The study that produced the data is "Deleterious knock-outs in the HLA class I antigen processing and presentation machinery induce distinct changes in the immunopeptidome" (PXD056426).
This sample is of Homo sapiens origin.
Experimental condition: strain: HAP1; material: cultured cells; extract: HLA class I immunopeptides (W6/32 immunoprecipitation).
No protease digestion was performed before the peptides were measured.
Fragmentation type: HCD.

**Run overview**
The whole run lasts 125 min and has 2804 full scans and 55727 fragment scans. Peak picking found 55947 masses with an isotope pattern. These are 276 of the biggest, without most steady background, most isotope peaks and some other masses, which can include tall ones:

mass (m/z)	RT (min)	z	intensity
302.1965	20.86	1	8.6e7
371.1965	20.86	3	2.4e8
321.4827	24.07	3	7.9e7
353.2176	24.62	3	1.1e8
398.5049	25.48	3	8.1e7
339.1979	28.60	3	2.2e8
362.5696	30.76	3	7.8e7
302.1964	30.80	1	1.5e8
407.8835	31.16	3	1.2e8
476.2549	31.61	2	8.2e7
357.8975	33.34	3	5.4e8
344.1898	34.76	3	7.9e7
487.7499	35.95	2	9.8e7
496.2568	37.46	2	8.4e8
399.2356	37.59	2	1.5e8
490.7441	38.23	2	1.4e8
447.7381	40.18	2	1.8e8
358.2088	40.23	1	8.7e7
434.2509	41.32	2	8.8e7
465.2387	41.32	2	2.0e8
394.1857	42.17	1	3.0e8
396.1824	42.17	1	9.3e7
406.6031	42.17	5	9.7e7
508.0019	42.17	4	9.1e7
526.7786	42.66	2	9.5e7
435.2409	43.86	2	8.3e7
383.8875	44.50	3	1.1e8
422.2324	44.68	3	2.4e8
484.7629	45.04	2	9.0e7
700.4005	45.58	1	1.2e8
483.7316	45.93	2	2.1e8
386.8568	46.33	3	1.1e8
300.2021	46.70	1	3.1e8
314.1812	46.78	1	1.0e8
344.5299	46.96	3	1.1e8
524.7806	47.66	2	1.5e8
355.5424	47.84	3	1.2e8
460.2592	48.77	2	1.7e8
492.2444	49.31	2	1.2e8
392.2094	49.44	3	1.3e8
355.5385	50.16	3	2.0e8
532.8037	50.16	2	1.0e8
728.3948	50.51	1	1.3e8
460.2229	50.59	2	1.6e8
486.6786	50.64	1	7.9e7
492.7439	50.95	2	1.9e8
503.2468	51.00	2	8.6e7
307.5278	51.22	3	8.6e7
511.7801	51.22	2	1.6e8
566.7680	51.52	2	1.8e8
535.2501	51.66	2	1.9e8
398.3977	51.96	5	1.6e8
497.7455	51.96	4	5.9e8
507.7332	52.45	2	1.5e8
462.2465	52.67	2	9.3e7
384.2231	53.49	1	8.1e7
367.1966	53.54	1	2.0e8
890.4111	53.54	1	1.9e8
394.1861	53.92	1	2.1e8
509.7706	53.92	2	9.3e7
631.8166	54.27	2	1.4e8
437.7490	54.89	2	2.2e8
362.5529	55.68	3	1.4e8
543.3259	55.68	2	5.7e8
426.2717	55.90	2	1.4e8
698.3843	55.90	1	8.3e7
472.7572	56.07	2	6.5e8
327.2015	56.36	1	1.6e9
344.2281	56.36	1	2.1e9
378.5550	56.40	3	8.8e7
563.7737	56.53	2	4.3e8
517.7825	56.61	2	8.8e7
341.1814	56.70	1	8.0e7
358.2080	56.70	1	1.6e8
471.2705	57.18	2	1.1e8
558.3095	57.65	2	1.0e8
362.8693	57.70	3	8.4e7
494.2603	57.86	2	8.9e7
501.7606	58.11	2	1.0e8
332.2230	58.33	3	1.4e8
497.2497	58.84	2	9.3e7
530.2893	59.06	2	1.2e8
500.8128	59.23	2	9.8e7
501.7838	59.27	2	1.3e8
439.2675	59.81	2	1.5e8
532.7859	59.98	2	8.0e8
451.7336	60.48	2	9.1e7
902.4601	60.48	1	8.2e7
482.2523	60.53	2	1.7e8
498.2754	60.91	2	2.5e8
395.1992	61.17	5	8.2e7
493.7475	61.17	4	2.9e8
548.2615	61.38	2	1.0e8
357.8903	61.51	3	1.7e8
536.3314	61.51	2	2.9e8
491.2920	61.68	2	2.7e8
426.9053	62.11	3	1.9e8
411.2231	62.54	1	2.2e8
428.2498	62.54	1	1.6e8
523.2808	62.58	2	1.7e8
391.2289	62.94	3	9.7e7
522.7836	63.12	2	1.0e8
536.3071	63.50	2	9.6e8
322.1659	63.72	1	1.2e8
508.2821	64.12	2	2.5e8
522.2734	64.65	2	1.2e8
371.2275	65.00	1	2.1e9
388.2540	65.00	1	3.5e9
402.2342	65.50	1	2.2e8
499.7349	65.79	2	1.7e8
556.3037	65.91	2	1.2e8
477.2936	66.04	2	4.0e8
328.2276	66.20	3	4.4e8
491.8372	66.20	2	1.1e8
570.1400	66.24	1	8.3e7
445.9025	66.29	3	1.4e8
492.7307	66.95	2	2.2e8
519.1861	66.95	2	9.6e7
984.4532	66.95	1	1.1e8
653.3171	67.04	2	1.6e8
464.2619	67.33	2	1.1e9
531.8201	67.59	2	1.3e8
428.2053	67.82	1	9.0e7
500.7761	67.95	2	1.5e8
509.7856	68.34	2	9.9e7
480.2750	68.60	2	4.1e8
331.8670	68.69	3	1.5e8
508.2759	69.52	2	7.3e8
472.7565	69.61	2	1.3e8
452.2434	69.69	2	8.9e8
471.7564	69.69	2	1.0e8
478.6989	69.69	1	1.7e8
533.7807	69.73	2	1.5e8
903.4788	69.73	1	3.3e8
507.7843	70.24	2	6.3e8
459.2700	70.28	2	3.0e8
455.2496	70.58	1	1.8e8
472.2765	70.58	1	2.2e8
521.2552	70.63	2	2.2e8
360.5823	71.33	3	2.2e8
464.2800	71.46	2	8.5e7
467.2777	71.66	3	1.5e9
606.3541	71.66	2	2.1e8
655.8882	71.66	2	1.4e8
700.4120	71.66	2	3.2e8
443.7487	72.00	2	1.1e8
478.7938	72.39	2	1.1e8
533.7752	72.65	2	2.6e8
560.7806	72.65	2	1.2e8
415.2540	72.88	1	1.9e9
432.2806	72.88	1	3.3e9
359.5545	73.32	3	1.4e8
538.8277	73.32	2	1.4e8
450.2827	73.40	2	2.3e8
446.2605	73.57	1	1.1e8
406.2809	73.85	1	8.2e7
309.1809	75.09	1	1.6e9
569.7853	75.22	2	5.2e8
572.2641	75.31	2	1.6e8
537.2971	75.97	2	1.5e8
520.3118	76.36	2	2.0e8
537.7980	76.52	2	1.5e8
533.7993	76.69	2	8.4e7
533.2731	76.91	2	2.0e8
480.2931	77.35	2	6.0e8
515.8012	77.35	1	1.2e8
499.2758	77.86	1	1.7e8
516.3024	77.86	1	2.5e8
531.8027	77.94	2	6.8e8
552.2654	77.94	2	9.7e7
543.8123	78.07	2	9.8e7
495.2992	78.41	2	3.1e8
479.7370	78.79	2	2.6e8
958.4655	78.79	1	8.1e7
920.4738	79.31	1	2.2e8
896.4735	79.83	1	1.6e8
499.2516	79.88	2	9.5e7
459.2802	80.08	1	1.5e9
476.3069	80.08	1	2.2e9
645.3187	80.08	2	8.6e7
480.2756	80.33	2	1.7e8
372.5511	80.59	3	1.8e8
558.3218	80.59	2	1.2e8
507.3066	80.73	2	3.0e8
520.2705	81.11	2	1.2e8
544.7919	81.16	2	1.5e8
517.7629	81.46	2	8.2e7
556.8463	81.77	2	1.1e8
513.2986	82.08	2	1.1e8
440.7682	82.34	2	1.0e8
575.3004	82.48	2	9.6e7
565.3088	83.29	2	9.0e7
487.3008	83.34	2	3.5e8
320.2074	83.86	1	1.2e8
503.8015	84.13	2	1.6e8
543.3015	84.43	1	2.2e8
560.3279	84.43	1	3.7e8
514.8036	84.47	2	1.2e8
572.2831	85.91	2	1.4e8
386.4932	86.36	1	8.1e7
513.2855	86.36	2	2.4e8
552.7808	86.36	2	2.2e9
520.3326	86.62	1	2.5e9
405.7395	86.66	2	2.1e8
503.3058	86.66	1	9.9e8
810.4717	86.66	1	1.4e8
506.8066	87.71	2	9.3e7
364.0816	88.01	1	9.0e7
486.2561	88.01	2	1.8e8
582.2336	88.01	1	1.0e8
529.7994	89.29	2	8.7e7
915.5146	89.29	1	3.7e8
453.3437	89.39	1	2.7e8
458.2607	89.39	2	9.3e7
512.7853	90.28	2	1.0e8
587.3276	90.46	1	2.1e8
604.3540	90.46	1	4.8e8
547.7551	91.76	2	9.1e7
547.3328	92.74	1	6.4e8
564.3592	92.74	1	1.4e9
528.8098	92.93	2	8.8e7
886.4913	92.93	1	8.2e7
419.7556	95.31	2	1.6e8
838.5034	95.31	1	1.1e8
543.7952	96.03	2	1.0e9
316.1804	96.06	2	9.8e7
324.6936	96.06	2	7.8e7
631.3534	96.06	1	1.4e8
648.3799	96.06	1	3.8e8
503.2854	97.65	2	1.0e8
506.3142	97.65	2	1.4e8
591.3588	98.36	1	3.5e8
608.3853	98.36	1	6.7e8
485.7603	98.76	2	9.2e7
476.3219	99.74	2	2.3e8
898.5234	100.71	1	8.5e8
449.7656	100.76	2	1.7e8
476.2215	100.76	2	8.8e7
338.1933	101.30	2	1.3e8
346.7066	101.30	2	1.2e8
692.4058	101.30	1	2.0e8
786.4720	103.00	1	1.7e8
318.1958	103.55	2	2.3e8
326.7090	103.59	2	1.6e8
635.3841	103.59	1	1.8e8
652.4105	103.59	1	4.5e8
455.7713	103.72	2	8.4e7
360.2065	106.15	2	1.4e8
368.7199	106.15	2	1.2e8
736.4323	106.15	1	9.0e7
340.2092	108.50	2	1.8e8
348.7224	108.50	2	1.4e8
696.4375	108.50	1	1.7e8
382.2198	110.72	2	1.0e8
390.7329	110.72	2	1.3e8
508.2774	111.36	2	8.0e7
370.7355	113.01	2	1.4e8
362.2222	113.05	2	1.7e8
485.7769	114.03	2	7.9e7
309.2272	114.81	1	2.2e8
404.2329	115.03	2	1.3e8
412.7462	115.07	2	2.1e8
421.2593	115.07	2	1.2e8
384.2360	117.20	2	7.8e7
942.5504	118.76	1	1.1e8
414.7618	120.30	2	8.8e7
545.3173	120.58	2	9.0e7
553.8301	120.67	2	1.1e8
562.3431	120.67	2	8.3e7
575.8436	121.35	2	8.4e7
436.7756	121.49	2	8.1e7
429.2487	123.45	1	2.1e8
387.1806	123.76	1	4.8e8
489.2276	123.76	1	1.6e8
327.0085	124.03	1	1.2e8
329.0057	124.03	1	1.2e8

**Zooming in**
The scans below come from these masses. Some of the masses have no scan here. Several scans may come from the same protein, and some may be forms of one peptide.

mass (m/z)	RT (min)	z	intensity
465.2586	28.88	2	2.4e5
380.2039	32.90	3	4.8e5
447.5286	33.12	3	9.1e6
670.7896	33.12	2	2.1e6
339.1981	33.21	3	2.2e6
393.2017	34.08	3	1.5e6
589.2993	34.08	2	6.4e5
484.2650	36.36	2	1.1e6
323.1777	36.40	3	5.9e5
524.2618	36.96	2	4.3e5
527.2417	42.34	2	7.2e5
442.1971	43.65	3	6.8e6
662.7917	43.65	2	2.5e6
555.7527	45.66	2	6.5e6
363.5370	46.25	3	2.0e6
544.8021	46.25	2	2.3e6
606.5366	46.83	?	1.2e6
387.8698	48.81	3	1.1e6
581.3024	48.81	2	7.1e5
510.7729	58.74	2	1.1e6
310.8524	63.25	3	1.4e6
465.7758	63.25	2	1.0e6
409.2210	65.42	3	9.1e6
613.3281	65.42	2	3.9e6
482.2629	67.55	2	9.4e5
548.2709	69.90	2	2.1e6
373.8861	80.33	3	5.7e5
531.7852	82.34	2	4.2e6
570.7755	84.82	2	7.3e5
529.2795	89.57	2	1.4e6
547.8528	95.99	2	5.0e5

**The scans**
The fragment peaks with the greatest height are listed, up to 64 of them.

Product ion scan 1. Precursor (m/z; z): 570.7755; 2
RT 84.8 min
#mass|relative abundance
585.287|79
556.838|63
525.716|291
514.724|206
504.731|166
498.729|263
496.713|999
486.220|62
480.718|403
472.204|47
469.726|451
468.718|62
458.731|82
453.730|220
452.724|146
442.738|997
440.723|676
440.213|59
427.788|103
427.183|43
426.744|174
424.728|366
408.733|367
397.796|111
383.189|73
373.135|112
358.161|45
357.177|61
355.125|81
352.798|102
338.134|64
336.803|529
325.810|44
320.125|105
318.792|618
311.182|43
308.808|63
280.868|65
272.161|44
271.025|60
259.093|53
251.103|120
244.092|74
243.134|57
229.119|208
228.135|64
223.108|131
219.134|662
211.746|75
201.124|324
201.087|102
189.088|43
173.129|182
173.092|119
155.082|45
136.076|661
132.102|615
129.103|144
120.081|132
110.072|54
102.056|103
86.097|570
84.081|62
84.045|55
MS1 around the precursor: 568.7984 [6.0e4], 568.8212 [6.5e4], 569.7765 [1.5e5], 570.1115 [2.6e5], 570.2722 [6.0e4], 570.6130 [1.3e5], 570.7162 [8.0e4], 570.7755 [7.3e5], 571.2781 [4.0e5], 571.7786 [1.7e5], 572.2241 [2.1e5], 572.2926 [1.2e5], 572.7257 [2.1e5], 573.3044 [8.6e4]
Sequence: VEENLSSYSL [0.95]
Source protein: Transforming acidic coiled-coil-containing protein 3 (TACC3, Q9Y6A5)
Assigned peaks:
* 84.045 = E-H2O immonium
* 86.097 = L/I immonium
* 102.056 = E immonium
* 132.102 = y1
* 136.076 = Y immonium
* 201.124 = a2
* 219.134 = y2
* 229.119 = b2
* 320.125 = int(SSY-H2O)
* 338.134 = int(SSY)
* 355.125 = int(EEN-H2O)
* 357.177 = int(ENL)
* 358.161 = b3
* 373.135 = int(EEN)
* 472.204 = b4
* 486.220 = int(EENL)
* 585.287 = b5

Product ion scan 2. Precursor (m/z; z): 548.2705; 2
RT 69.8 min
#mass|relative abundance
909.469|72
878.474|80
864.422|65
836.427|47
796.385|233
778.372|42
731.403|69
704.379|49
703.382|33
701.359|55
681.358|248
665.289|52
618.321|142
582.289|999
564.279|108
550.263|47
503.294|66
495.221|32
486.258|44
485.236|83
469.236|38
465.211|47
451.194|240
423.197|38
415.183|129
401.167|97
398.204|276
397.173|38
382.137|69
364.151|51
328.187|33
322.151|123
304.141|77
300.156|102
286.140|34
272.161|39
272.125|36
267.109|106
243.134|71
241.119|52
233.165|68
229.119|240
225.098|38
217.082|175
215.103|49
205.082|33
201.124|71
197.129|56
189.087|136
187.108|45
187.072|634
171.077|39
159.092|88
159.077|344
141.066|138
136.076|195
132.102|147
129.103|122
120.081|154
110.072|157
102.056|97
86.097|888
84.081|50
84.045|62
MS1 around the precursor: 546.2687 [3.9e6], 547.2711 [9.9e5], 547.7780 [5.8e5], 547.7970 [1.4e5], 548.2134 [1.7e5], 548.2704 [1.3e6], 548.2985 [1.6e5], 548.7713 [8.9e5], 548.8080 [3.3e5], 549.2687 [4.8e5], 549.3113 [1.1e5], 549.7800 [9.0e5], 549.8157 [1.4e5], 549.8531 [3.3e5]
Sequence: GEIDVPSHEL [0.99]
Source protein: PHD finger protein 3 (PHF3, Q92576)
Assigned peaks:
* 84.045 = E-H2O immonium
* 86.097 = L/I immonium
* 102.056 = E immonium
* 110.072 = H immonium
* 132.102 = y1
* 159.077 = a2
* 187.072 = b2
* 187.108 = int(DV-CO)
* 197.129 = int(VP)
* 201.124 = int(ID-CO)
* 215.103 = int(DV)
* 225.098 = int(SH)
* 229.119 = int(ID)
* 243.134 = y2-H2O
* 267.109 = int(HE)
* 272.161 = a3
* 300.156 = b3
* 304.141 = int(PSH-H2O)
* 322.151 = int(PSH)
* 328.187 = int(IDV)
* 397.173 = b4-H2O
* 398.204 = y3
* 415.183 = b4
* 451.194 = int(PSHE)
* 485.236 = y4
* 564.279 = y5-H2O
* 582.289 = y5
* 681.358 = y6
* 778.372 = y7-H2O
* 796.385 = y7
* 909.469 = y8

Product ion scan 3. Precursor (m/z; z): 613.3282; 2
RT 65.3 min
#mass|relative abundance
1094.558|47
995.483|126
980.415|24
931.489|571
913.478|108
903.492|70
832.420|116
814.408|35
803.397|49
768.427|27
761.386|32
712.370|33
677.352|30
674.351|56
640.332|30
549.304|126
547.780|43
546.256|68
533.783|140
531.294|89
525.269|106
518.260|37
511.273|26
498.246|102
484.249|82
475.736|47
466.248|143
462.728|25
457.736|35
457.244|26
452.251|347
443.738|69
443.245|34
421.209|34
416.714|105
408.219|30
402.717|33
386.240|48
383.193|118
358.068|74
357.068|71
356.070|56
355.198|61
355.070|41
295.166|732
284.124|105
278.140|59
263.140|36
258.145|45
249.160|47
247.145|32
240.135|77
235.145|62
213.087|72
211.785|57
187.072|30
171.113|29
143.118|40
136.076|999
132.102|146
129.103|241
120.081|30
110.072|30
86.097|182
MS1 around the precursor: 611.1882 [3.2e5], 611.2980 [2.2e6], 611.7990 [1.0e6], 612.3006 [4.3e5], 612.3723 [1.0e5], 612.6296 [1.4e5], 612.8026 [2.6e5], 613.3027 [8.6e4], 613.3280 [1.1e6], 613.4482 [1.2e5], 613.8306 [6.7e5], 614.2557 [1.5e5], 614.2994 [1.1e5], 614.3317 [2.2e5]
Sequence: KEKYPDAVYL [0.99]
Source protein: Centromere protein P (CENPP, Q6IPU0)
Assigned peaks:
* 86.097 = L/I immonium
* 132.102 = y1
* 136.076 = Y immonium
* 143.118 = int(AV-CO)
* 171.113 = int(AV)
* 187.072 = int(DA)
* 213.087 = int(PD)
* 235.145 = int(VY-CO)
* 240.135 = b2-H2O
* 258.145 = b2
* 263.140 = int(VY)
* 284.124 = int(PDA)
* 295.166 = y2
* 383.193 = int(PDAV)
* 386.240 = b3
* 416.714 = b7++
* 421.209 = int(EKY)
* 457.244 = b8-H2O++
* 457.736 = b8-NH3++
* 466.248 = b8++
* 518.260 = int(EKYP)
* 531.294 = b4-H2O
* 546.256 = int(PDAVY)
* 547.780 = b9++
* 549.304 = b4
* 677.352 = y6
* 761.386 = b6
* 814.408 = b7-H2O
* 832.420 = b7
* 903.492 = a8
* 913.478 = b8-H2O
* 931.489 = b8
* 1094.558 = b9

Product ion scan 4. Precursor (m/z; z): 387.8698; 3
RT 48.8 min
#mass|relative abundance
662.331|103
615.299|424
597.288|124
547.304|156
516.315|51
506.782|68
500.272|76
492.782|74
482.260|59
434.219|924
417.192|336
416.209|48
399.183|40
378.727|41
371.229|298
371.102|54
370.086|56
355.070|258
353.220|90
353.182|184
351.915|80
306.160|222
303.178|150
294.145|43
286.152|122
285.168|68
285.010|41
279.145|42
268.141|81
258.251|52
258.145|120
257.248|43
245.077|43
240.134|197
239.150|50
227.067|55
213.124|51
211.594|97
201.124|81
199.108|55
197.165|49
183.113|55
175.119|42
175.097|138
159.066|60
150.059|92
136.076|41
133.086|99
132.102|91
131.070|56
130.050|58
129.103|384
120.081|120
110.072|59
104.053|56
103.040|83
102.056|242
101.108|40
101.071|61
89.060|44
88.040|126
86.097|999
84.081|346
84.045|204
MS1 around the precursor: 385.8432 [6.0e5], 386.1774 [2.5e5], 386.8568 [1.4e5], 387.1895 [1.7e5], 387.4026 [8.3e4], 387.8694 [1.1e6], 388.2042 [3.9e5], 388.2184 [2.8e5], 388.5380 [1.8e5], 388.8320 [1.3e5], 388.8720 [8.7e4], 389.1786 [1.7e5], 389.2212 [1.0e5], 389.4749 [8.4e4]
Sequence: KEIEDLQRM [0.99]
Source protein: Unconventional myosin-X (MYO10, Q9HD67)
Assigned peaks:
* 84.045 = E-H2O immonium
* 84.081 = K-NH3 immonium
* 86.097 = L/I immonium
* 88.040 = D immonium
* 101.071 = Q immonium
* 101.108 = a1
* 102.056 = E immonium
* 104.053 = M immonium
* 150.059 = y1
* 227.067 = int(ED-H2O)
* 240.134 = b2-H2O
* 245.077 = int(ED)
* 258.145 = b2
* 285.168 = int(QR)
* 306.160 = y2
* 353.220 = b3-H2O
* 371.229 = b3
* 416.209 = y3-H2O
* 417.192 = y3-NH3
* 434.219 = y3
* 482.260 = b4-H2O
* 500.272 = b4
* 547.304 = y4
* 597.288 = b5-H2O
* 615.299 = b5
* 662.331 = y5

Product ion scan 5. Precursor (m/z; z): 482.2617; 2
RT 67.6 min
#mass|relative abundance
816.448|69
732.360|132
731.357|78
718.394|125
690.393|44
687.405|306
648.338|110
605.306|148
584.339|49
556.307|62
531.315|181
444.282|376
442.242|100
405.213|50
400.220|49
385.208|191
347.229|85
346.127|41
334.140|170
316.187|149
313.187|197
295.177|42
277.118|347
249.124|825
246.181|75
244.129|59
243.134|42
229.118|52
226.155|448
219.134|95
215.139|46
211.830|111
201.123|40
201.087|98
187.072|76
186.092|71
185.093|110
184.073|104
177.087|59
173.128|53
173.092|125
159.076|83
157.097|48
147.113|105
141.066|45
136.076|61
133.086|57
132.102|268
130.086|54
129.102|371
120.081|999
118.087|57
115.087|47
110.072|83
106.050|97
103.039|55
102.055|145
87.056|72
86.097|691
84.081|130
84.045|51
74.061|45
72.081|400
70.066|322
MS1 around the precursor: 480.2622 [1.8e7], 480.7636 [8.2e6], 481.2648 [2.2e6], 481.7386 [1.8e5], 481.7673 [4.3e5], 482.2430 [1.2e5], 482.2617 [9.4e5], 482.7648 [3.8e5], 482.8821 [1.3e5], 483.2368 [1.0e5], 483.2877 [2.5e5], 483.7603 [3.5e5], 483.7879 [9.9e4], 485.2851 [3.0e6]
Sequence: FEGVSPKSL [0.99]
Source protein: DNA-dependent protein kinase catalytic subunit (PRKDC, P78527)
Assigned peaks:
* 70.066 = P immonium
* 72.081 = V immonium
* 84.045 = E-H2O immonium
* 84.081 = K-NH3 immonium
* 86.097 = L/I immonium
* 102.055 = E immonium
* 120.081 = F immonium
* 129.102 = int(GV-CO)
* 132.102 = y1
* 157.097 = int(GV)
* 159.076 = int(EG-CO)
* 185.093 = int(SP)
* 187.072 = int(EG)
* 201.123 = y2-H2O
* 219.134 = y2
* 226.155 = int(PK)
* 244.129 = int(GVS)
* 249.124 = a2
* 277.118 = b2
* 295.177 = int(SPK-H2O)
* 313.187 = int(SPK)
* 334.140 = b3
* 347.229 = y3
* 400.220 = int(SPKS)
* 444.282 = y4
* 531.315 = y5
* 687.405 = y7
* 816.448 = y8

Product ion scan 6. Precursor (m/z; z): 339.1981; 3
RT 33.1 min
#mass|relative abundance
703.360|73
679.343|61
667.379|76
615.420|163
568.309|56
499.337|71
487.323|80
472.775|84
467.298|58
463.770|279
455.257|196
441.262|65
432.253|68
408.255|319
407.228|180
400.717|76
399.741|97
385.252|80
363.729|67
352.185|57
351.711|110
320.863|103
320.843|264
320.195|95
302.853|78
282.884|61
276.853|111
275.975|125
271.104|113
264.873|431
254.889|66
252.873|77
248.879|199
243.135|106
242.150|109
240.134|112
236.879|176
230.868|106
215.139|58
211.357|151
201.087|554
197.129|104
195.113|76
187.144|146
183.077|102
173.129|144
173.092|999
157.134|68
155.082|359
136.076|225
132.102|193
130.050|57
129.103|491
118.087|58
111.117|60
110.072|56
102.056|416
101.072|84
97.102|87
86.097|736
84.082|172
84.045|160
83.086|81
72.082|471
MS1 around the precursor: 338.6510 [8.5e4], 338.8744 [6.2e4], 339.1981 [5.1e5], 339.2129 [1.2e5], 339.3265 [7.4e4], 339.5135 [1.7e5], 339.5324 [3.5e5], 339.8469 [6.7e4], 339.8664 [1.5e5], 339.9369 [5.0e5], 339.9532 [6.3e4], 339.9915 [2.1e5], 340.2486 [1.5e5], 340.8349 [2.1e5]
Sequence: AEAEKKVQL [0.99]
Source protein: TATA element modulatory factor (TMF1, P82094)
Assigned peaks:
* 72.082 = V immonium
* 84.045 = E-H2O immonium
* 84.082 = K-NH3 immonium
* 86.097 = L/I immonium
* 101.072 = Q immonium
* 102.056 = E immonium
* 132.102 = y1
* 173.092 = a2
* 183.077 = b2-H2O
* 201.087 = b2
* 242.150 = y2-H2O
* 243.135 = y2-NH3
* 363.729 = y6-H2O++
* 399.741 = y7-NH3++
* 408.255 = y7++
* 463.770 = y8-H2O++
* 472.775 = y8++
* 487.323 = y4
* 615.420 = y5

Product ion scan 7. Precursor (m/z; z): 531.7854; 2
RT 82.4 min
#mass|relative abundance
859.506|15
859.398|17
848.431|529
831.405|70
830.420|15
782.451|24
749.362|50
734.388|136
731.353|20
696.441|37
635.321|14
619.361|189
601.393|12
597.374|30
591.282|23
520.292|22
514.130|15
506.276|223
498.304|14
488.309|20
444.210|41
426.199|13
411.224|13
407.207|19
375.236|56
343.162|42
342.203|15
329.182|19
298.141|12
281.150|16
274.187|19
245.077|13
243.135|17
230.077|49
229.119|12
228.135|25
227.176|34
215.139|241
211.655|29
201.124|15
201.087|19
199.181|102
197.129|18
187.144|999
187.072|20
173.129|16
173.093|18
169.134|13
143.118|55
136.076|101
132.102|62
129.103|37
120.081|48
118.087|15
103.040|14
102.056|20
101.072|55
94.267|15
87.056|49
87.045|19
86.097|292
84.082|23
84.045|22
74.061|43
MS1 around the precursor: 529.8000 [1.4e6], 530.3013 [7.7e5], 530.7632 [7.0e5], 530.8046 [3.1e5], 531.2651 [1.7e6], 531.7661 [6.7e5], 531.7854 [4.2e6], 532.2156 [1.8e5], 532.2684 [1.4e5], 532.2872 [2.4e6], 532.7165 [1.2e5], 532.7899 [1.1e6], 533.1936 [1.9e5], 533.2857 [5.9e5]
Sequence: TLNDIMTRV [0.99]
Source protein: Nuclear factor related to kappa-B-binding protein (NFRKB, Q6P4R8)
Assigned peaks:
* 74.061 = a1
* 86.097 = L/I immonium
* 87.056 = N immonium
* 118.087 = y1
* 187.144 = a2
* 197.129 = b2-H2O
* 201.124 = int(DI-CO)
* 215.139 = b2
* 228.135 = int(LN)
* 229.119 = int(DI)
* 230.077 = int(ND)
* 274.187 = y2
* 329.182 = b3
* 343.162 = int(LND)
* 375.236 = y3
* 426.199 = b4-H2O
* 444.210 = b4
* 506.276 = y4
* 619.361 = y5
* 734.388 = y6
* 830.420 = y7-H2O
* 831.405 = y7-NH3
* 848.431 = y7

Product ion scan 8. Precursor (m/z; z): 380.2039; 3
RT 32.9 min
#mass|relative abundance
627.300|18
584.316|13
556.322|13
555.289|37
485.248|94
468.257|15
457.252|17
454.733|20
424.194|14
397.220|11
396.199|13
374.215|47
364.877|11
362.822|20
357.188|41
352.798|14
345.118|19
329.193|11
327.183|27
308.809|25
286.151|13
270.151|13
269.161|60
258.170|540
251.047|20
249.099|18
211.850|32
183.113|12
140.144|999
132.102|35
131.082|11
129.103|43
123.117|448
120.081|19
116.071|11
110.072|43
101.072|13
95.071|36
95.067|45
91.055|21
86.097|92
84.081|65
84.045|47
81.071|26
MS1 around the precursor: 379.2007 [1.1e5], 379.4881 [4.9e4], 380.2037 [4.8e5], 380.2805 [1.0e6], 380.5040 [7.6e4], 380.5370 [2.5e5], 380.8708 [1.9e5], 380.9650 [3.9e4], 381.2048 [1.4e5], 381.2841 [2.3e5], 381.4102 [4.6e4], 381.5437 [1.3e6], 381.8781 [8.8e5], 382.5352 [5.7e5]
Sequence: REAQVSAQHL [0.90]
Source protein: Citron Rho-interacting kinase (CIT, O14578)
Assigned peaks:
* 84.045 = E-H2O immonium
* 86.097 = L/I immonium
* 101.072 = Q immonium
* 110.072 = H immonium
* 132.102 = y1
* 269.161 = y2
* 286.151 = b2
* 329.193 = a3
* 357.188 = b3
* 397.220 = y3
* 457.252 = a4
* 468.257 = y4
* 485.248 = b4
* 555.289 = y5
* 556.322 = a5
* 584.316 = b5

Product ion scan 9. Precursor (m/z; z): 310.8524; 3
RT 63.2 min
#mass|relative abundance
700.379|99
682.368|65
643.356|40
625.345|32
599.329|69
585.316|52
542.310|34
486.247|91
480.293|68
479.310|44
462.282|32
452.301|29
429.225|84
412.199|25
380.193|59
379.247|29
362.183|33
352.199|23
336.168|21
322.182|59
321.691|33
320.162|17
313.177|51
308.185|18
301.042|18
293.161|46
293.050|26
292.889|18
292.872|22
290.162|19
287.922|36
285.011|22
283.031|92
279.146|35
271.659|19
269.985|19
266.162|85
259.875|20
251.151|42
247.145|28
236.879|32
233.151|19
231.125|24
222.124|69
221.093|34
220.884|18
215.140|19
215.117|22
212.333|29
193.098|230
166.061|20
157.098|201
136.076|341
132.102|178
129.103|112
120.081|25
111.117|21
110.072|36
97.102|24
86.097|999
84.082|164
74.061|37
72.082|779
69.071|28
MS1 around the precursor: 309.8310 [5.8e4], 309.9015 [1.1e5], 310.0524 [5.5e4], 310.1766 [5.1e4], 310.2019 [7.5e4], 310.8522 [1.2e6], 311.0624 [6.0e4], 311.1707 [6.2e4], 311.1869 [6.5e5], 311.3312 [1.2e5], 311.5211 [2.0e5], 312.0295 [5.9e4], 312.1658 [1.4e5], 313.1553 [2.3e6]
Sequence: KHYGVITL [0.95]
Source protein: Dedicator of cytokinesis protein 5 (DOCK5, Q9H7D0)
Assigned peaks:
* 72.082 = V immonium
* 74.061 = T immonium
* 84.082 = K-NH3 immonium
* 86.097 = L/I immonium
* 110.072 = H immonium
* 129.103 = int(GV-CO)
* 132.102 = y1
* 136.076 = Y immonium
* 157.098 = int(GV)
* 193.098 = int(YG-CO)
* 215.117 = b3++
* 215.140 = y2-H2O
* 221.093 = int(YG)
* 233.151 = y2
* 266.162 = b2
* 293.161 = b5++
* 320.162 = int(YGV)
* 412.199 = b3-NH3
* 429.225 = b3
* 486.247 = b4
* 585.316 = b5

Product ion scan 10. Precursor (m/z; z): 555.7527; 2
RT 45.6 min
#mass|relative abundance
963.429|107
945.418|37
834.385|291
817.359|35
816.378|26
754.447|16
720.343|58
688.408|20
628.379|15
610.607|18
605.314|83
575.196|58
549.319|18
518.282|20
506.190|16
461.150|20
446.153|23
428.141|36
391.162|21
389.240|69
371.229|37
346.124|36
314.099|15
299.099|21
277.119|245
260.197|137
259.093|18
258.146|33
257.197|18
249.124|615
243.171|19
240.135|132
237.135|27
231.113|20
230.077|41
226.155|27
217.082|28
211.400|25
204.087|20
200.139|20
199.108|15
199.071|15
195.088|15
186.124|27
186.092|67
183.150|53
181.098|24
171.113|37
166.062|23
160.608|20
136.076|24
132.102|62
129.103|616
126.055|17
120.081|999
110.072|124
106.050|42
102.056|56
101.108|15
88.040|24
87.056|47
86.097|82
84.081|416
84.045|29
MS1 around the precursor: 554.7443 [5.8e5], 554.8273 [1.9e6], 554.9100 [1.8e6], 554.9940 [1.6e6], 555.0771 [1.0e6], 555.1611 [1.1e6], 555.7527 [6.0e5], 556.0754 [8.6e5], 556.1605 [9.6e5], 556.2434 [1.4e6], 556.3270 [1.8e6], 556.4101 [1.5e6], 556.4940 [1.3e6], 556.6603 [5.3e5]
Sequence: FENDSEEKL [0.99]
Source protein: Unconventional myosin-X (MYO10, Q9HD67)
Assigned peaks:
* 84.045 = E-H2O immonium
* 84.081 = K-NH3 immonium
* 86.097 = L/I immonium
* 87.056 = N immonium
* 88.040 = D immonium
* 101.108 = K immonium
* 102.056 = E immonium
* 120.081 = F immonium
* 132.102 = y1
* 199.071 = int(SE-H2O)
* 217.082 = int(SE)
* 230.077 = int(ND)
* 240.135 = int(EK-H2O)
* 243.171 = y2-NH3
* 249.124 = a2
* 258.146 = int(EK)
* 259.093 = int(EE)
* 260.197 = y2
* 277.119 = b2
* 346.124 = int(SEE)
* 371.229 = y3-H2O
* 389.240 = y3
* 391.162 = b3
* 446.153 = int(ENDS)
* 461.150 = int(DSEE)
* 506.190 = b4
* 518.282 = y4
* 605.314 = y5
* 720.343 = y6
* 816.378 = y7-H2O
* 817.359 = y7-NH3
* 834.385 = y7
* 945.418 = y8-H2O
* 963.429 = y8

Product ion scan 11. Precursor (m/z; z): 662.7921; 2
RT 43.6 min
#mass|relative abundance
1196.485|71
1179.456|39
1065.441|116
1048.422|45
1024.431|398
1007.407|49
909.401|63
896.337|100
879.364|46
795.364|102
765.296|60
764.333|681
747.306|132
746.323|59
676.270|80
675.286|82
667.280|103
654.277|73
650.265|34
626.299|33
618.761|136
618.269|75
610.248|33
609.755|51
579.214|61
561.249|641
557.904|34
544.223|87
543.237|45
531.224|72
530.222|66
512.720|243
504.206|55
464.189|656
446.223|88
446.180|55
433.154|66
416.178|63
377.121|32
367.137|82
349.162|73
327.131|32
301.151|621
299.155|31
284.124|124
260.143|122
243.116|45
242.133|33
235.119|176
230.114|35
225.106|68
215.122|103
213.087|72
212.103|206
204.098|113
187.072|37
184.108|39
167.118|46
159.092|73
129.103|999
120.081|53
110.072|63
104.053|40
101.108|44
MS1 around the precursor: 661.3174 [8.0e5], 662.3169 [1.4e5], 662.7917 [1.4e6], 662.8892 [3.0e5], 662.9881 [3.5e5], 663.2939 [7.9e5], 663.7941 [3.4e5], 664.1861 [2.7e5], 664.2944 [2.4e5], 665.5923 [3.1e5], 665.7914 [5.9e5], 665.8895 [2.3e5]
Sequence: KMWDPHNDPNA [0.99]
Source protein: U1 small nuclear ribonucleoprotein 70 kDa (SNRNP70, P08621)
Assigned peaks:
* 101.108 = a1
* 104.053 = M immonium
* 110.072 = H immonium
* 159.092 = W immonium
* 184.108 = int(PN-CO)
* 187.072 = y2-NH3
* 204.098 = y2
* 212.103 = int(PN)
* 213.087 = int(DP)
* 235.119 = int(PH)
* 242.133 = b2-H2O
* 243.116 = b2-NH3
* 260.143 = b2
* 284.124 = y3-NH3
* 301.151 = y3
* 327.131 = int(NDP)
* 349.162 = int(PHN)
* 367.137 = int(HND)
* 416.178 = y4
* 433.154 = int(MWD)
* 446.223 = b3
* 464.189 = int(DPHN)
* 504.206 = b8-NH3++
* 512.720 = b8++
* 530.222 = y5
* 543.237 = b4-H2O
* 544.223 = b4-NH3
* 561.249 = b4
* 609.755 = b10-NH3++
* 618.269 = b10++
* 654.277 = prec-NH3++
* 667.280 = y6
* 675.286 = int(PHNDPN)
* 746.323 = y7-H2O
* 747.306 = y7-NH3
* 764.333 = y7
* 795.364 = b6
* 879.364 = y8
* 909.401 = b7
* 1007.407 = b8-NH3
* 1024.431 = b8
* 1048.422 = y9-NH3
* 1065.441 = y9
* 1179.456 = y10-NH3
* 1196.485 = y10

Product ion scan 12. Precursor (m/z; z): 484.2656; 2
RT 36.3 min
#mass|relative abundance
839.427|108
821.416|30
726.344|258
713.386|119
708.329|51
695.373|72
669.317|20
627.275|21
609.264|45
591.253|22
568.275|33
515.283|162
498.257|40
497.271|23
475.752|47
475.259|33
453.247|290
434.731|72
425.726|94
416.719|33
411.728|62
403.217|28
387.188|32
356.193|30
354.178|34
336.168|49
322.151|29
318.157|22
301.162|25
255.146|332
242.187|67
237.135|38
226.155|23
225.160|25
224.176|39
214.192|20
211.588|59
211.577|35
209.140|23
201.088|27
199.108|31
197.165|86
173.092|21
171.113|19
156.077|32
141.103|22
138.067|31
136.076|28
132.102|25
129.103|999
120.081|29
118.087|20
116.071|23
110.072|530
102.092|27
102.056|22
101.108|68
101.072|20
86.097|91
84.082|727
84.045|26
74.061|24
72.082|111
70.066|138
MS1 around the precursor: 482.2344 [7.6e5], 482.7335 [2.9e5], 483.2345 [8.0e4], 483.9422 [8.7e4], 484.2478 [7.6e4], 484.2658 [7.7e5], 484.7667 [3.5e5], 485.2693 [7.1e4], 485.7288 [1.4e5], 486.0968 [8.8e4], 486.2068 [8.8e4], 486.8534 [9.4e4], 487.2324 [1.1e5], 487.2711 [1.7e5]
Sequence: KLGTDPTHV [0.99]
Source protein: Vam6/Vps39-like protein (VPS39, Q96JC1)
Assigned peaks:
* 70.066 = P immonium
* 72.082 = V immonium
* 74.061 = T immonium
* 84.082 = K-NH3 immonium
* 86.097 = L/I immonium
* 101.108 = a1
* 110.072 = H immonium
* 118.087 = y1
* 171.113 = int(LG)
* 199.108 = int(PT)
* 214.192 = a2
* 224.176 = b2-H2O
* 225.160 = b2-NH3
* 237.135 = y2-H2O
* 242.187 = b2
* 255.146 = y2
* 318.157 = int(PTH-H2O)
* 336.168 = int(PTH)
* 356.193 = y3
* 387.188 = int(LGTD)
* 416.719 = b8-H2O++
* 425.726 = b8++
* 453.247 = y4
* 475.259 = prec-H2O++
* 475.752 = prec-NH3++
* 497.271 = b5-H2O
* 498.257 = b5-NH3
* 515.283 = b5
* 568.275 = y5
* 669.317 = y6
* 695.373 = b7-H2O
* 708.329 = y7-H2O
* 713.386 = b7
* 726.344 = y7
* 821.416 = y8-H2O
* 839.427 = y8

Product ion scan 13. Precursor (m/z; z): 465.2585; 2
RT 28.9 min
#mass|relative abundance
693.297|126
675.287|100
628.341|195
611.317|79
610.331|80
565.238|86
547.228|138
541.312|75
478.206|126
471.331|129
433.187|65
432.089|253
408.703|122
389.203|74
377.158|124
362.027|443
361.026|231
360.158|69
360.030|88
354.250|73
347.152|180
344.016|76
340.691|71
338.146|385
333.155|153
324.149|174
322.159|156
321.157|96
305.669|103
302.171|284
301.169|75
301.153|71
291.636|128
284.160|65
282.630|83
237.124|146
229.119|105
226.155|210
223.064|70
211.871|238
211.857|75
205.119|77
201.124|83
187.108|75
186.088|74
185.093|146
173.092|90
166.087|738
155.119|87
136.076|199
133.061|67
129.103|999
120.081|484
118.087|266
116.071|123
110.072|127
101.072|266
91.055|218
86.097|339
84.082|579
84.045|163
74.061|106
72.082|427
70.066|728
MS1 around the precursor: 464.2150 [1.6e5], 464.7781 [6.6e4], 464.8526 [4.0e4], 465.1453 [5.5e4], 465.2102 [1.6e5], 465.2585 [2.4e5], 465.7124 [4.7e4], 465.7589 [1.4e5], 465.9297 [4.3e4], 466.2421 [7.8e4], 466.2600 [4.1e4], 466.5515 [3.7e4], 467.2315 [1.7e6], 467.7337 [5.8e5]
Sequence: KVAQNSPSV [0.99]
Source protein: PHD finger protein 3 (PHF3, Q92576)
Assigned peaks:
* 70.066 = P immonium
* 72.082 = V immonium
* 84.045 = Q-NH3 immonium
* 84.082 = K-NH3 immonium
* 101.072 = Q immonium
* 118.087 = y1
* 187.108 = y2-H2O
* 205.119 = y2
* 284.160 = y3-H2O
* 302.171 = y3
* 305.669 = b6-H2O++
* 389.203 = y4
* 541.312 = b5
* 610.331 = b6-H2O
* 611.317 = b6-NH3
* 628.341 = b6

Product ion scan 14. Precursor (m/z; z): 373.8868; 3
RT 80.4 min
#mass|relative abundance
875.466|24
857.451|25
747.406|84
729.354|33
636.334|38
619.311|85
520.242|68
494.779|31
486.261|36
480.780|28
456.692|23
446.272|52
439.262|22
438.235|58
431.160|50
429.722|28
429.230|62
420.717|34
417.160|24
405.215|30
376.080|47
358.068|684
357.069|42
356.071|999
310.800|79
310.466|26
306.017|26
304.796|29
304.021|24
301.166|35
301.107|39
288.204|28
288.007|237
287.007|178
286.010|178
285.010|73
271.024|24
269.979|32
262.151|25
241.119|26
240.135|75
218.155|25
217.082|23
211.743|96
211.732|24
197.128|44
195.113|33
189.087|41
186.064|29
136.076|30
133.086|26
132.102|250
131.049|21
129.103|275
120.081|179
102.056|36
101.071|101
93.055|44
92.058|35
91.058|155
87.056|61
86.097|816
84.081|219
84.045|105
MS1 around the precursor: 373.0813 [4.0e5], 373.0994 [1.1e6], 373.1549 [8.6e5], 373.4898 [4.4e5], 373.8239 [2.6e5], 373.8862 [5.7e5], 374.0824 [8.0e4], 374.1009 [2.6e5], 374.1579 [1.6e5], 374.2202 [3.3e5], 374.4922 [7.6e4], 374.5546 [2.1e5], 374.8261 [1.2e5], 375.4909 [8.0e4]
Sequence: KEFDVKQIL [0.99]
Source protein: Kelch-like protein 5 (KLHL5, Q96PQ7) (or a close relative)
Assigned peaks:
* 84.045 = E-H2O immonium
* 84.081 = K-NH3 immonium
* 86.097 = L/I immonium
* 101.071 = Q immonium
* 102.056 = E immonium
* 120.081 = F immonium
* 132.102 = y1
* 240.135 = b2-H2O
* 241.119 = b2-NH3
* 405.215 = b3
* 429.230 = b7-H2O++
* 429.722 = b7-NH3++
* 438.235 = b7++
* 486.261 = b8-NH3++
* 494.779 = b8++
* 520.242 = b4
* 619.311 = b5
* 747.406 = b6
* 857.451 = b7-H2O
* 875.466 = b7

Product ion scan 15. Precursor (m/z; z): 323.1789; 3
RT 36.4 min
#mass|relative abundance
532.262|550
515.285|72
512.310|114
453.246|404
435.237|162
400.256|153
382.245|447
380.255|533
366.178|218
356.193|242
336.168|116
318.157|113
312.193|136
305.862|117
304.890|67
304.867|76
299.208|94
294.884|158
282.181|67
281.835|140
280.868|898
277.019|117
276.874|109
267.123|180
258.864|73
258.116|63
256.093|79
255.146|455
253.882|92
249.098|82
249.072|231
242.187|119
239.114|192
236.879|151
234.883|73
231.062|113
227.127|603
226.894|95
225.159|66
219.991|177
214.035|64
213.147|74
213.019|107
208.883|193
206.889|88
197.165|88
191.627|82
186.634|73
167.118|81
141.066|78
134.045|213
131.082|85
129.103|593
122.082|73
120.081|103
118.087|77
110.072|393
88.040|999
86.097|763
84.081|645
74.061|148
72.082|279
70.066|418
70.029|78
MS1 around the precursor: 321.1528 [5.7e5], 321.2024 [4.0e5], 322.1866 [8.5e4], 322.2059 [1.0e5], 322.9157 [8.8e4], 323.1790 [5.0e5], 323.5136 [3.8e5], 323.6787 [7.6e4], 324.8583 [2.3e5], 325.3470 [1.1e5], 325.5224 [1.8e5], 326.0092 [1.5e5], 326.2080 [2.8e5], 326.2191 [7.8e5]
Same neutral mass as scan 12, in a different charge state and at about the same time. Shared peaks include scan 12's b2, b5, y1, y2, y3 and y4.
Sequence: KLGTDPTHV [0.99]
Source protein: Vam6/Vps39-like protein (VPS39, Q96JC1)
Assigned peaks:
* 70.066 = P immonium
* 72.082 = V immonium
* 74.061 = T immonium
* 84.081 = K-NH3 immonium
* 86.097 = L/I immonium
* 88.040 = D immonium
* 110.072 = H immonium
* 118.087 = y1
* 191.627 = b4-H2O++
* 225.159 = b2-NH3
* 227.127 = y4++
* 242.187 = b2
* 255.146 = y2
* 282.181 = b3-NH3
* 299.208 = b3
* 318.157 = int(PTH-H2O)
* 336.168 = int(PTH)
* 356.193 = y3
* 382.245 = b4-H2O
* 400.256 = b4
* 435.237 = y4-H2O
* 453.246 = y4
* 515.285 = b5

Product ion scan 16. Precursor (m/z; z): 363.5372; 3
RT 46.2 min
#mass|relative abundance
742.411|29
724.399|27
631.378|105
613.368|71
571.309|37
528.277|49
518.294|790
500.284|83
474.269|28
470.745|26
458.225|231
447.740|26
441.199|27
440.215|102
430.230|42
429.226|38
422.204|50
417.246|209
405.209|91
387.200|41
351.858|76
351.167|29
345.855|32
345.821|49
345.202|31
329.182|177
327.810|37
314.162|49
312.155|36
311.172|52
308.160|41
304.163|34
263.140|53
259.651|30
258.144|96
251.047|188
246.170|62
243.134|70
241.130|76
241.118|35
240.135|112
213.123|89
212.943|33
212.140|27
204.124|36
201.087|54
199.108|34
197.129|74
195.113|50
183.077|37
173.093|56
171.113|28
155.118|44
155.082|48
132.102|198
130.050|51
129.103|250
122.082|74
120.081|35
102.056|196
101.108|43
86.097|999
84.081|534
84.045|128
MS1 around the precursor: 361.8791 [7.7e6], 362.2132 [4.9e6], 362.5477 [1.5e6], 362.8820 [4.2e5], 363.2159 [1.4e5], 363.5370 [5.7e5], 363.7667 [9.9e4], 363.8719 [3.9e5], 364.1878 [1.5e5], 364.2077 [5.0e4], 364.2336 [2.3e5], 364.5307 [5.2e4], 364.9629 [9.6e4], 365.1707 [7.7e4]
Sequence: KEAELTREL [0.99]
Source protein: Unconventional myosin-X (MYO10, Q9HD67)
Assigned peaks:
* 84.045 = E-H2O immonium
* 84.081 = K-NH3 immonium
* 86.097 = L/I immonium
* 101.108 = a1
* 102.056 = E immonium
* 132.102 = y1
* 173.093 = int(EA-CO)
* 183.077 = int(EA-H2O)
* 201.087 = int(EA)
* 240.135 = b2-H2O
* 241.118 = b2-NH3
* 243.134 = y2-H2O
* 258.144 = b2
* 259.651 = y4++
* 311.172 = b3-H2O
* 312.155 = b3-NH3
* 329.182 = b3
* 387.200 = int(TRE)
* 417.246 = y3
* 430.230 = a4
* 440.215 = b4-H2O
* 441.199 = b4-NH3
* 458.225 = b4
* 470.745 = b8-NH3++
* 500.284 = y4-H2O
* 518.294 = y4
* 571.309 = b5
* 613.368 = y5-H2O
* 631.378 = y5
* 742.411 = y6-H2O

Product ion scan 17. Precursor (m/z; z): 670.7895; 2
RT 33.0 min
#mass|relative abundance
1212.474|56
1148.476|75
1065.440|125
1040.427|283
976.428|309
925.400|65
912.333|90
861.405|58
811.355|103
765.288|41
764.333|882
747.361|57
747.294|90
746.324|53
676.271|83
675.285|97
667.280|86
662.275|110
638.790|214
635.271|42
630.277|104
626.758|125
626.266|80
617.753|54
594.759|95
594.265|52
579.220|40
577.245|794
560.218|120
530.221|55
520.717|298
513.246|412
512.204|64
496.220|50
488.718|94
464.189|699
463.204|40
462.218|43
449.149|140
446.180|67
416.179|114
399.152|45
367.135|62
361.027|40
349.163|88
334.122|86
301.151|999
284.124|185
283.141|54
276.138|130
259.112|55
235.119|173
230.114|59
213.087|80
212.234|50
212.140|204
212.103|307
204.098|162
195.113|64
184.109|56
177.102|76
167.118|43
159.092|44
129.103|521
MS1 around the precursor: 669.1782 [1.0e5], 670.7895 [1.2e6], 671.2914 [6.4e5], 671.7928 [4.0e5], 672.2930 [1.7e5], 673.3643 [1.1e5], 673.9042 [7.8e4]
Relative to scan 11, this peptide measures about 15.99 Da heavier. Shared peaks include that scan's y2, y3, y4, y5, y6, y7 and y9. Shifted by that mass: that scan's b2 to 276.138, b3 to 462.218, b4 to 577.245, b6 to 811.355, b7 to 925.400.
Sequence: KM(ox)WDPHNDPNA [0.99]
Source protein: U1 small nuclear ribonucleoprotein 70 kDa (SNRNP70, P08621)
Assigned peaks:
* 159.092 = W immonium
* 184.109 = int(PN-CO)
* 204.098 = y2
* 212.103 = int(PN)
* 212.140 = b2-CH4SO
* 213.087 = int(DP)
* 235.119 = int(PH)
* 259.112 = b2-NH3
* 276.138 = b2
* 283.141 = y3-H2O
* 284.124 = y3-NH3
* 301.151 = y3
* 334.122 = int(M(ox)W)
* 349.163 = int(PHN)
* 367.135 = int(HND)
* 399.152 = y4-NH3
* 416.179 = y4
* 449.149 = int(M(ox)WD)
* 462.218 = b3
* 463.204 = b7++
* 464.189 = int(DPHN)
* 513.246 = b4-CH4SO
* 520.717 = b8++
* 530.221 = y5
* 560.218 = b4-NH3
* 577.245 = b4
* 617.753 = b10-NH3++
* 626.266 = b10++
* 638.790 = prec-CH4SO++
* 662.275 = prec-NH3++
* 667.280 = y6
* 675.285 = int(PHNDPN)
* 746.324 = y7-H2O
* 747.361 = b6-CH4SO
* 764.333 = y7
* 811.355 = b6
* 861.405 = b7-CH4SO
* 925.400 = b7
* 976.428 = b8-CH4SO
* 1040.427 = b8
* 1065.440 = y9
* 1148.476 = y10-CH4SO
* 1212.474 = y10

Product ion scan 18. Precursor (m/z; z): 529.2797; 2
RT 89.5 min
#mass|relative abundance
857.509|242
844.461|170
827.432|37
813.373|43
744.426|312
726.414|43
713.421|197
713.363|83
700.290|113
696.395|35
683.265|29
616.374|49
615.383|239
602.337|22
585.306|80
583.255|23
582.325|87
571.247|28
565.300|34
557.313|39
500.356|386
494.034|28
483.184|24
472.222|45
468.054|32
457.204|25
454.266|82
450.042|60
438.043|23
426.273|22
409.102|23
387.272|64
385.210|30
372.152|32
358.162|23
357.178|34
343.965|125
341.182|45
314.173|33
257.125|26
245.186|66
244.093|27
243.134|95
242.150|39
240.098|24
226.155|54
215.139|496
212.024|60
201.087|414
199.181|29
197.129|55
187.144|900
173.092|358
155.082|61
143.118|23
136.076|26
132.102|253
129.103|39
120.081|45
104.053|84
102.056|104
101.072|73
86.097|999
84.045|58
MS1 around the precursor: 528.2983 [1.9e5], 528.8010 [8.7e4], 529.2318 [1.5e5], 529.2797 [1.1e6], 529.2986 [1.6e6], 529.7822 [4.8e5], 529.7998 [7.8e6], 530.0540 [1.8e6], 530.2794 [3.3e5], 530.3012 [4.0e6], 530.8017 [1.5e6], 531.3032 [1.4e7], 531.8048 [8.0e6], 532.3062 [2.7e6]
Sequence: AEQQNELIL [0.99]
Source protein: Nuclear factor related to kappa-B-binding protein (NFRKB, Q6P4R8)
Assigned peaks:
* 84.045 = E-H2O immonium
* 86.097 = L/I immonium
* 101.072 = Q immonium
* 102.056 = E immonium
* 132.102 = y1
* 173.092 = a2
* 201.087 = b2
* 245.186 = y2
* 357.178 = int(NEL)
* 372.152 = int(QNE)
* 457.204 = b4
* 571.247 = b5
* 683.265 = b6-NH3
* 700.290 = b6
* 813.373 = b7

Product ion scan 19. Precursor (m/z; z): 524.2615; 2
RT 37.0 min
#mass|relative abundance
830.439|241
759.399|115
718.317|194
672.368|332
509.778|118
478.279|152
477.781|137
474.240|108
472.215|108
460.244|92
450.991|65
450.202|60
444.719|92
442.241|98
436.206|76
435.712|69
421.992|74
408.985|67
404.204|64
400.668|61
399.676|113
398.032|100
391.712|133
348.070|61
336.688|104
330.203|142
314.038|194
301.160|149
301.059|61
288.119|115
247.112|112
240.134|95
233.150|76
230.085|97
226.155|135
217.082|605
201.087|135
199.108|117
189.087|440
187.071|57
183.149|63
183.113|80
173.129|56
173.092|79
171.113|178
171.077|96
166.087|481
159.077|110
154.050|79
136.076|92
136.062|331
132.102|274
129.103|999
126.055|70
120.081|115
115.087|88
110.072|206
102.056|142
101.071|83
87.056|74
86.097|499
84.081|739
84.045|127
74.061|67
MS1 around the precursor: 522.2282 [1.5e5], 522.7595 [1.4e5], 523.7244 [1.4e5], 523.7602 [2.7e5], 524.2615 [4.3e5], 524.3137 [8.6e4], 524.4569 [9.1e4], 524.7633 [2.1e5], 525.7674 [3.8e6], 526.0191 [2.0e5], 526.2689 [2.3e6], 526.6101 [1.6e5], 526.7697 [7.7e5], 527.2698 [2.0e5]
Sequence: no reliable match

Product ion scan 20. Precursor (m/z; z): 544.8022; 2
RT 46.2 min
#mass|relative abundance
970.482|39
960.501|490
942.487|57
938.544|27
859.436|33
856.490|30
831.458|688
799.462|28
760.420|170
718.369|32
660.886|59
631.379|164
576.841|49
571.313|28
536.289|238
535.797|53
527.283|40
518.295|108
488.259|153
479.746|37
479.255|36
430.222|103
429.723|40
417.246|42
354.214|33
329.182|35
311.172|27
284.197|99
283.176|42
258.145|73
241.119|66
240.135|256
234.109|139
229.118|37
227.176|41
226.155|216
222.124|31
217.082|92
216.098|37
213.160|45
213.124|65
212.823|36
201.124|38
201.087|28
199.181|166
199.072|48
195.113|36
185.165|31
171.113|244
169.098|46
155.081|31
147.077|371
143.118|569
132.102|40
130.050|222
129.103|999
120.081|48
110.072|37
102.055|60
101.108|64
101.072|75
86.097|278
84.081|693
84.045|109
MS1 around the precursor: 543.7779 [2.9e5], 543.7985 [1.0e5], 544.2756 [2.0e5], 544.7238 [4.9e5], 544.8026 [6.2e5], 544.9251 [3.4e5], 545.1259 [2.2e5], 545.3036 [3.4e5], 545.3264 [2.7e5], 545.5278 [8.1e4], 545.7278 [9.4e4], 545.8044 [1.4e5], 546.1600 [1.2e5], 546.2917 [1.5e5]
Same neutral mass as scan 16, at another charge and at about the same time. Shared peaks include that scan's b2, b3, b5, y1, y3, y4 and y5.
Sequence: KEAELTREL [0.99]
Source protein: Unconventional myosin-X (MYO10, Q9HD67)
Assigned peaks:
* 84.045 = E-H2O immonium
* 84.081 = K-NH3 immonium
* 86.097 = L/I immonium
* 101.108 = a1
* 102.055 = E immonium
* 132.102 = y1
* 240.135 = b2-H2O
* 241.119 = b2-NH3
* 258.145 = b2
* 311.172 = b3-H2O
* 329.182 = b3
* 417.246 = y3
* 479.255 = b8++
* 518.295 = y4
* 535.797 = prec-H2O++
* 536.289 = prec-NH3++
* 571.313 = b5
* 631.379 = y5
* 760.420 = y6
* 831.458 = y7
* 942.487 = y8-H2O
* 960.501 = y8

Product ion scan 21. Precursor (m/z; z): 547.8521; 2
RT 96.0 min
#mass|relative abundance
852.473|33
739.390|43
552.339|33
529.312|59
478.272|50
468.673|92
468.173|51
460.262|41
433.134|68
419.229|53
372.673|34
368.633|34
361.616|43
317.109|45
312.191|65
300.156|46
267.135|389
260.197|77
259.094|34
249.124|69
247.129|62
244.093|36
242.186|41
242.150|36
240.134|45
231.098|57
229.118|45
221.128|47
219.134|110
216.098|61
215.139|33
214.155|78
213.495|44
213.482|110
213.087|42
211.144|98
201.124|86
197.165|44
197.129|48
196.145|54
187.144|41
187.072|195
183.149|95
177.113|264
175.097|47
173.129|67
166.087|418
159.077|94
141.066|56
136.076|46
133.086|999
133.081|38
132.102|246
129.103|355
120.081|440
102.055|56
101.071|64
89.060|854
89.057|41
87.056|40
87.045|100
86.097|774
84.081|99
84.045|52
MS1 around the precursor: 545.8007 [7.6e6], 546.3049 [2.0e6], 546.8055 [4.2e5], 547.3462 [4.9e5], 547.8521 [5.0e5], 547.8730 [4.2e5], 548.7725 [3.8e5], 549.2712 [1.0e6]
Sequence: unknown

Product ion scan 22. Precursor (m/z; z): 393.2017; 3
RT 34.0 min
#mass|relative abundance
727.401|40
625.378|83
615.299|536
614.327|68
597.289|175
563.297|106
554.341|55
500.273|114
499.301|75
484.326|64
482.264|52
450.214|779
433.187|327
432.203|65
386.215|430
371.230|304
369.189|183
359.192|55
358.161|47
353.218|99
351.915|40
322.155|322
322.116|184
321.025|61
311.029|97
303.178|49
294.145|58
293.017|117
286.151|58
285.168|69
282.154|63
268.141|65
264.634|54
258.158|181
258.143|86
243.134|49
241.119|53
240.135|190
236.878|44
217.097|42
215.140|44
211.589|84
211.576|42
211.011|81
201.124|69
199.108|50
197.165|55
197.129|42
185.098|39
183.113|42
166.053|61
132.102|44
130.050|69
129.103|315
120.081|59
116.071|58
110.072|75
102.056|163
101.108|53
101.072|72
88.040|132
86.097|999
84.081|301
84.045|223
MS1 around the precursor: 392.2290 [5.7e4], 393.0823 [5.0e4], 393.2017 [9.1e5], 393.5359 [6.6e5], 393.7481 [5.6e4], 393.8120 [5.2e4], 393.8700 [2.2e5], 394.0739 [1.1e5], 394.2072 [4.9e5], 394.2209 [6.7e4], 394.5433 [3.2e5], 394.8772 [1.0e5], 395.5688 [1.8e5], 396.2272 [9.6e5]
Against scan 4, the neutral mass is about 16.00 Da heavier. Recurring here: that scan's b2, b3, b4 and b5. Moved by the same mass: that scan's y1 to 166.053, y2 to 322.155, y3 to 450.214, y4 to 563.297.
Sequence: KEIEDLQRM(ox) [0.99]
Source protein: Unconventional myosin-X (MYO10, Q9HD67)
Assigned peaks:
* 84.045 = E-H2O immonium
* 84.081 = K-NH3 immonium
* 86.097 = L/I immonium
* 88.040 = D immonium
* 101.072 = Q immonium
* 101.108 = a1
* 102.056 = E immonium
* 166.053 = y1
* 215.140 = int(EI-CO)
* 217.097 = y3-NH3++
* 240.135 = b2-H2O
* 241.119 = b2-NH3
* 243.134 = int(EI)
* 258.143 = b2
* 258.158 = y2-CH4SO
* 282.154 = y4++
* 285.168 = int(QR)
* 322.155 = y2
* 353.218 = b3-H2O
* 358.161 = int(IED)
* 371.230 = b3
* 386.215 = y3-CH4SO
* 432.203 = y3-H2O
* 433.187 = y3-NH3
* 450.214 = y3
* 482.264 = b4-H2O
* 499.301 = y4-CH4SO
* 500.273 = b4
* 563.297 = y4
* 597.289 = b5-H2O
* 614.327 = y5-CH4SO
* 615.299 = b5

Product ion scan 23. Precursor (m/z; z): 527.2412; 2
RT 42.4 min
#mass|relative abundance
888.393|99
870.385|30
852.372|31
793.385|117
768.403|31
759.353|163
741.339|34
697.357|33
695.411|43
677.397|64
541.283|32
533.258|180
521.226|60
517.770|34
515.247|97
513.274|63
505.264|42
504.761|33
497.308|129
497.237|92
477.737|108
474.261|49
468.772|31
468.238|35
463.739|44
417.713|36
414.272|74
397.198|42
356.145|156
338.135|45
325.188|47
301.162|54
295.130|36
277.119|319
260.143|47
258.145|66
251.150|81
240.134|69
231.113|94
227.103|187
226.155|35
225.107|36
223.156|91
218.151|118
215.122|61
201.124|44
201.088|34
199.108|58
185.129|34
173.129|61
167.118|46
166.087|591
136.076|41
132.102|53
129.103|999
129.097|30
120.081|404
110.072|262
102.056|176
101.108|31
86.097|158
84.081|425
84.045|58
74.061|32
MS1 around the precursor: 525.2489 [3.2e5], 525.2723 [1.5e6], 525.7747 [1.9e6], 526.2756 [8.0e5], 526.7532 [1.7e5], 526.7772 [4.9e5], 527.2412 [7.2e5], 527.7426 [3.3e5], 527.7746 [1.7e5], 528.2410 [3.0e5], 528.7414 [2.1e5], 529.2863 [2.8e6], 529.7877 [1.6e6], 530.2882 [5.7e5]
Sequence: KESSTPEEF [0.99]
Source protein: Citron Rho-interacting kinase (CIT, O14578)
Assigned peaks:
* 74.061 = T immonium
* 84.045 = E-H2O immonium
* 84.081 = K-NH3 immonium
* 101.108 = a1
* 102.056 = E immonium
* 120.081 = F immonium
* 166.087 = y1
* 240.134 = b2-H2O
* 258.145 = b2
* 277.119 = y2-H2O
* 295.130 = y2
* 338.135 = int(PEE-H2O)
* 356.145 = int(PEE)
* 505.264 = a5
* 515.247 = b5-H2O
* 521.226 = y4
* 533.258 = b5
* 741.339 = b7-H2O
* 759.353 = b7
* 870.385 = b8-H2O
* 888.393 = b8

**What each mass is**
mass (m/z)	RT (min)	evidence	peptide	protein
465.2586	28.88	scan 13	KVAQNSPSV	PHF3
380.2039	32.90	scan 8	REAQVSAQHL	CIT
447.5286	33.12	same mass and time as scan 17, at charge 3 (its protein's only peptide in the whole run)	KM(ox)WDPHNDPNA	SNRNP70 (rests on one peptide)
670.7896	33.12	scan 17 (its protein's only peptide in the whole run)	KM(ox)WDPHNDPNA	SNRNP70 (rests on one peptide)
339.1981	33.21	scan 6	AEAEKKVQL	TMF1
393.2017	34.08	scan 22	KEIEDLQRM(ox)	MYO10
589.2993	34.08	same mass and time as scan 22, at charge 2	KEIEDLQRM(ox)	MYO10
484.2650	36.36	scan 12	KLGTDPTHV	VPS39
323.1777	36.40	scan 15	KLGTDPTHV	VPS39
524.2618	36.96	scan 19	unassigned	-
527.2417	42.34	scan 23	KESSTPEEF	CIT
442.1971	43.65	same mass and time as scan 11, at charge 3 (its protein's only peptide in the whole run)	KMWDPHNDPNA	SNRNP70 (rests on one peptide)
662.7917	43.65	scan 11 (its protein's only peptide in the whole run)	KMWDPHNDPNA	SNRNP70 (rests on one peptide)
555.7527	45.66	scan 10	FENDSEEKL	MYO10
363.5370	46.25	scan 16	KEAELTREL	MYO10
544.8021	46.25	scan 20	KEAELTREL	MYO10
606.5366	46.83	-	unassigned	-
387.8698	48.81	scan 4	KEIEDLQRM	MYO10
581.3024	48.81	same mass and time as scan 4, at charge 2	KEIEDLQRM	MYO10
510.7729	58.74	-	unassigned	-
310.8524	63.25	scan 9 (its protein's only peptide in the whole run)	KHYGVITL	DOCK5 (rests on one peptide)
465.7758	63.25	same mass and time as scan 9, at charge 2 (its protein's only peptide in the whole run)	KHYGVITL	DOCK5 (rests on one peptide)
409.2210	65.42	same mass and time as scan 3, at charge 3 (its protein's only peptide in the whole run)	KEKYPDAVYL	CENPP (rests on one peptide)
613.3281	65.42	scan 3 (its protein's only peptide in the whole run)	KEKYPDAVYL	CENPP (rests on one peptide)
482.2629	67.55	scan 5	FEGVSPKSL	PRKDC
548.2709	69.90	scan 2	GEIDVPSHEL	PHF3
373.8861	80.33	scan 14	KEFDVKQIL	KLHL5 (or a close relative)
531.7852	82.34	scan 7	TLNDIMTRV	NFRKB
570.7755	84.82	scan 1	VEENLSSYSL	TACC3
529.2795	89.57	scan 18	AEQQNELIL	NFRKB
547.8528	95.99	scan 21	unassigned	-

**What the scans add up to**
- Scans 2 and 13: 2 peptides of PHD finger protein 3 (PHF3, Q92576). These scans cover residues 244-253 and 1717-1725 of its 2039 residues.
- Scans 4, 10, 16, 20 and 22: 3 peptides of Unconventional myosin-X (MYO10, Q9HD67). These scans cover residues 870-878, 895-903 and 1249-1257 of its 2058 residues.
- Scans 7 and 18: 2 peptides of Nuclear factor related to kappa-B-binding protein (NFRKB, Q6P4R8). These scans cover residues 82-90 and 283-291 of its 1299 residues.
- Scans 8 and 23: 2 peptides of Citron Rho-interacting kinase (CIT, O14578). These scans cover residues 701-710 and 1341-1349 of its 2027 residues.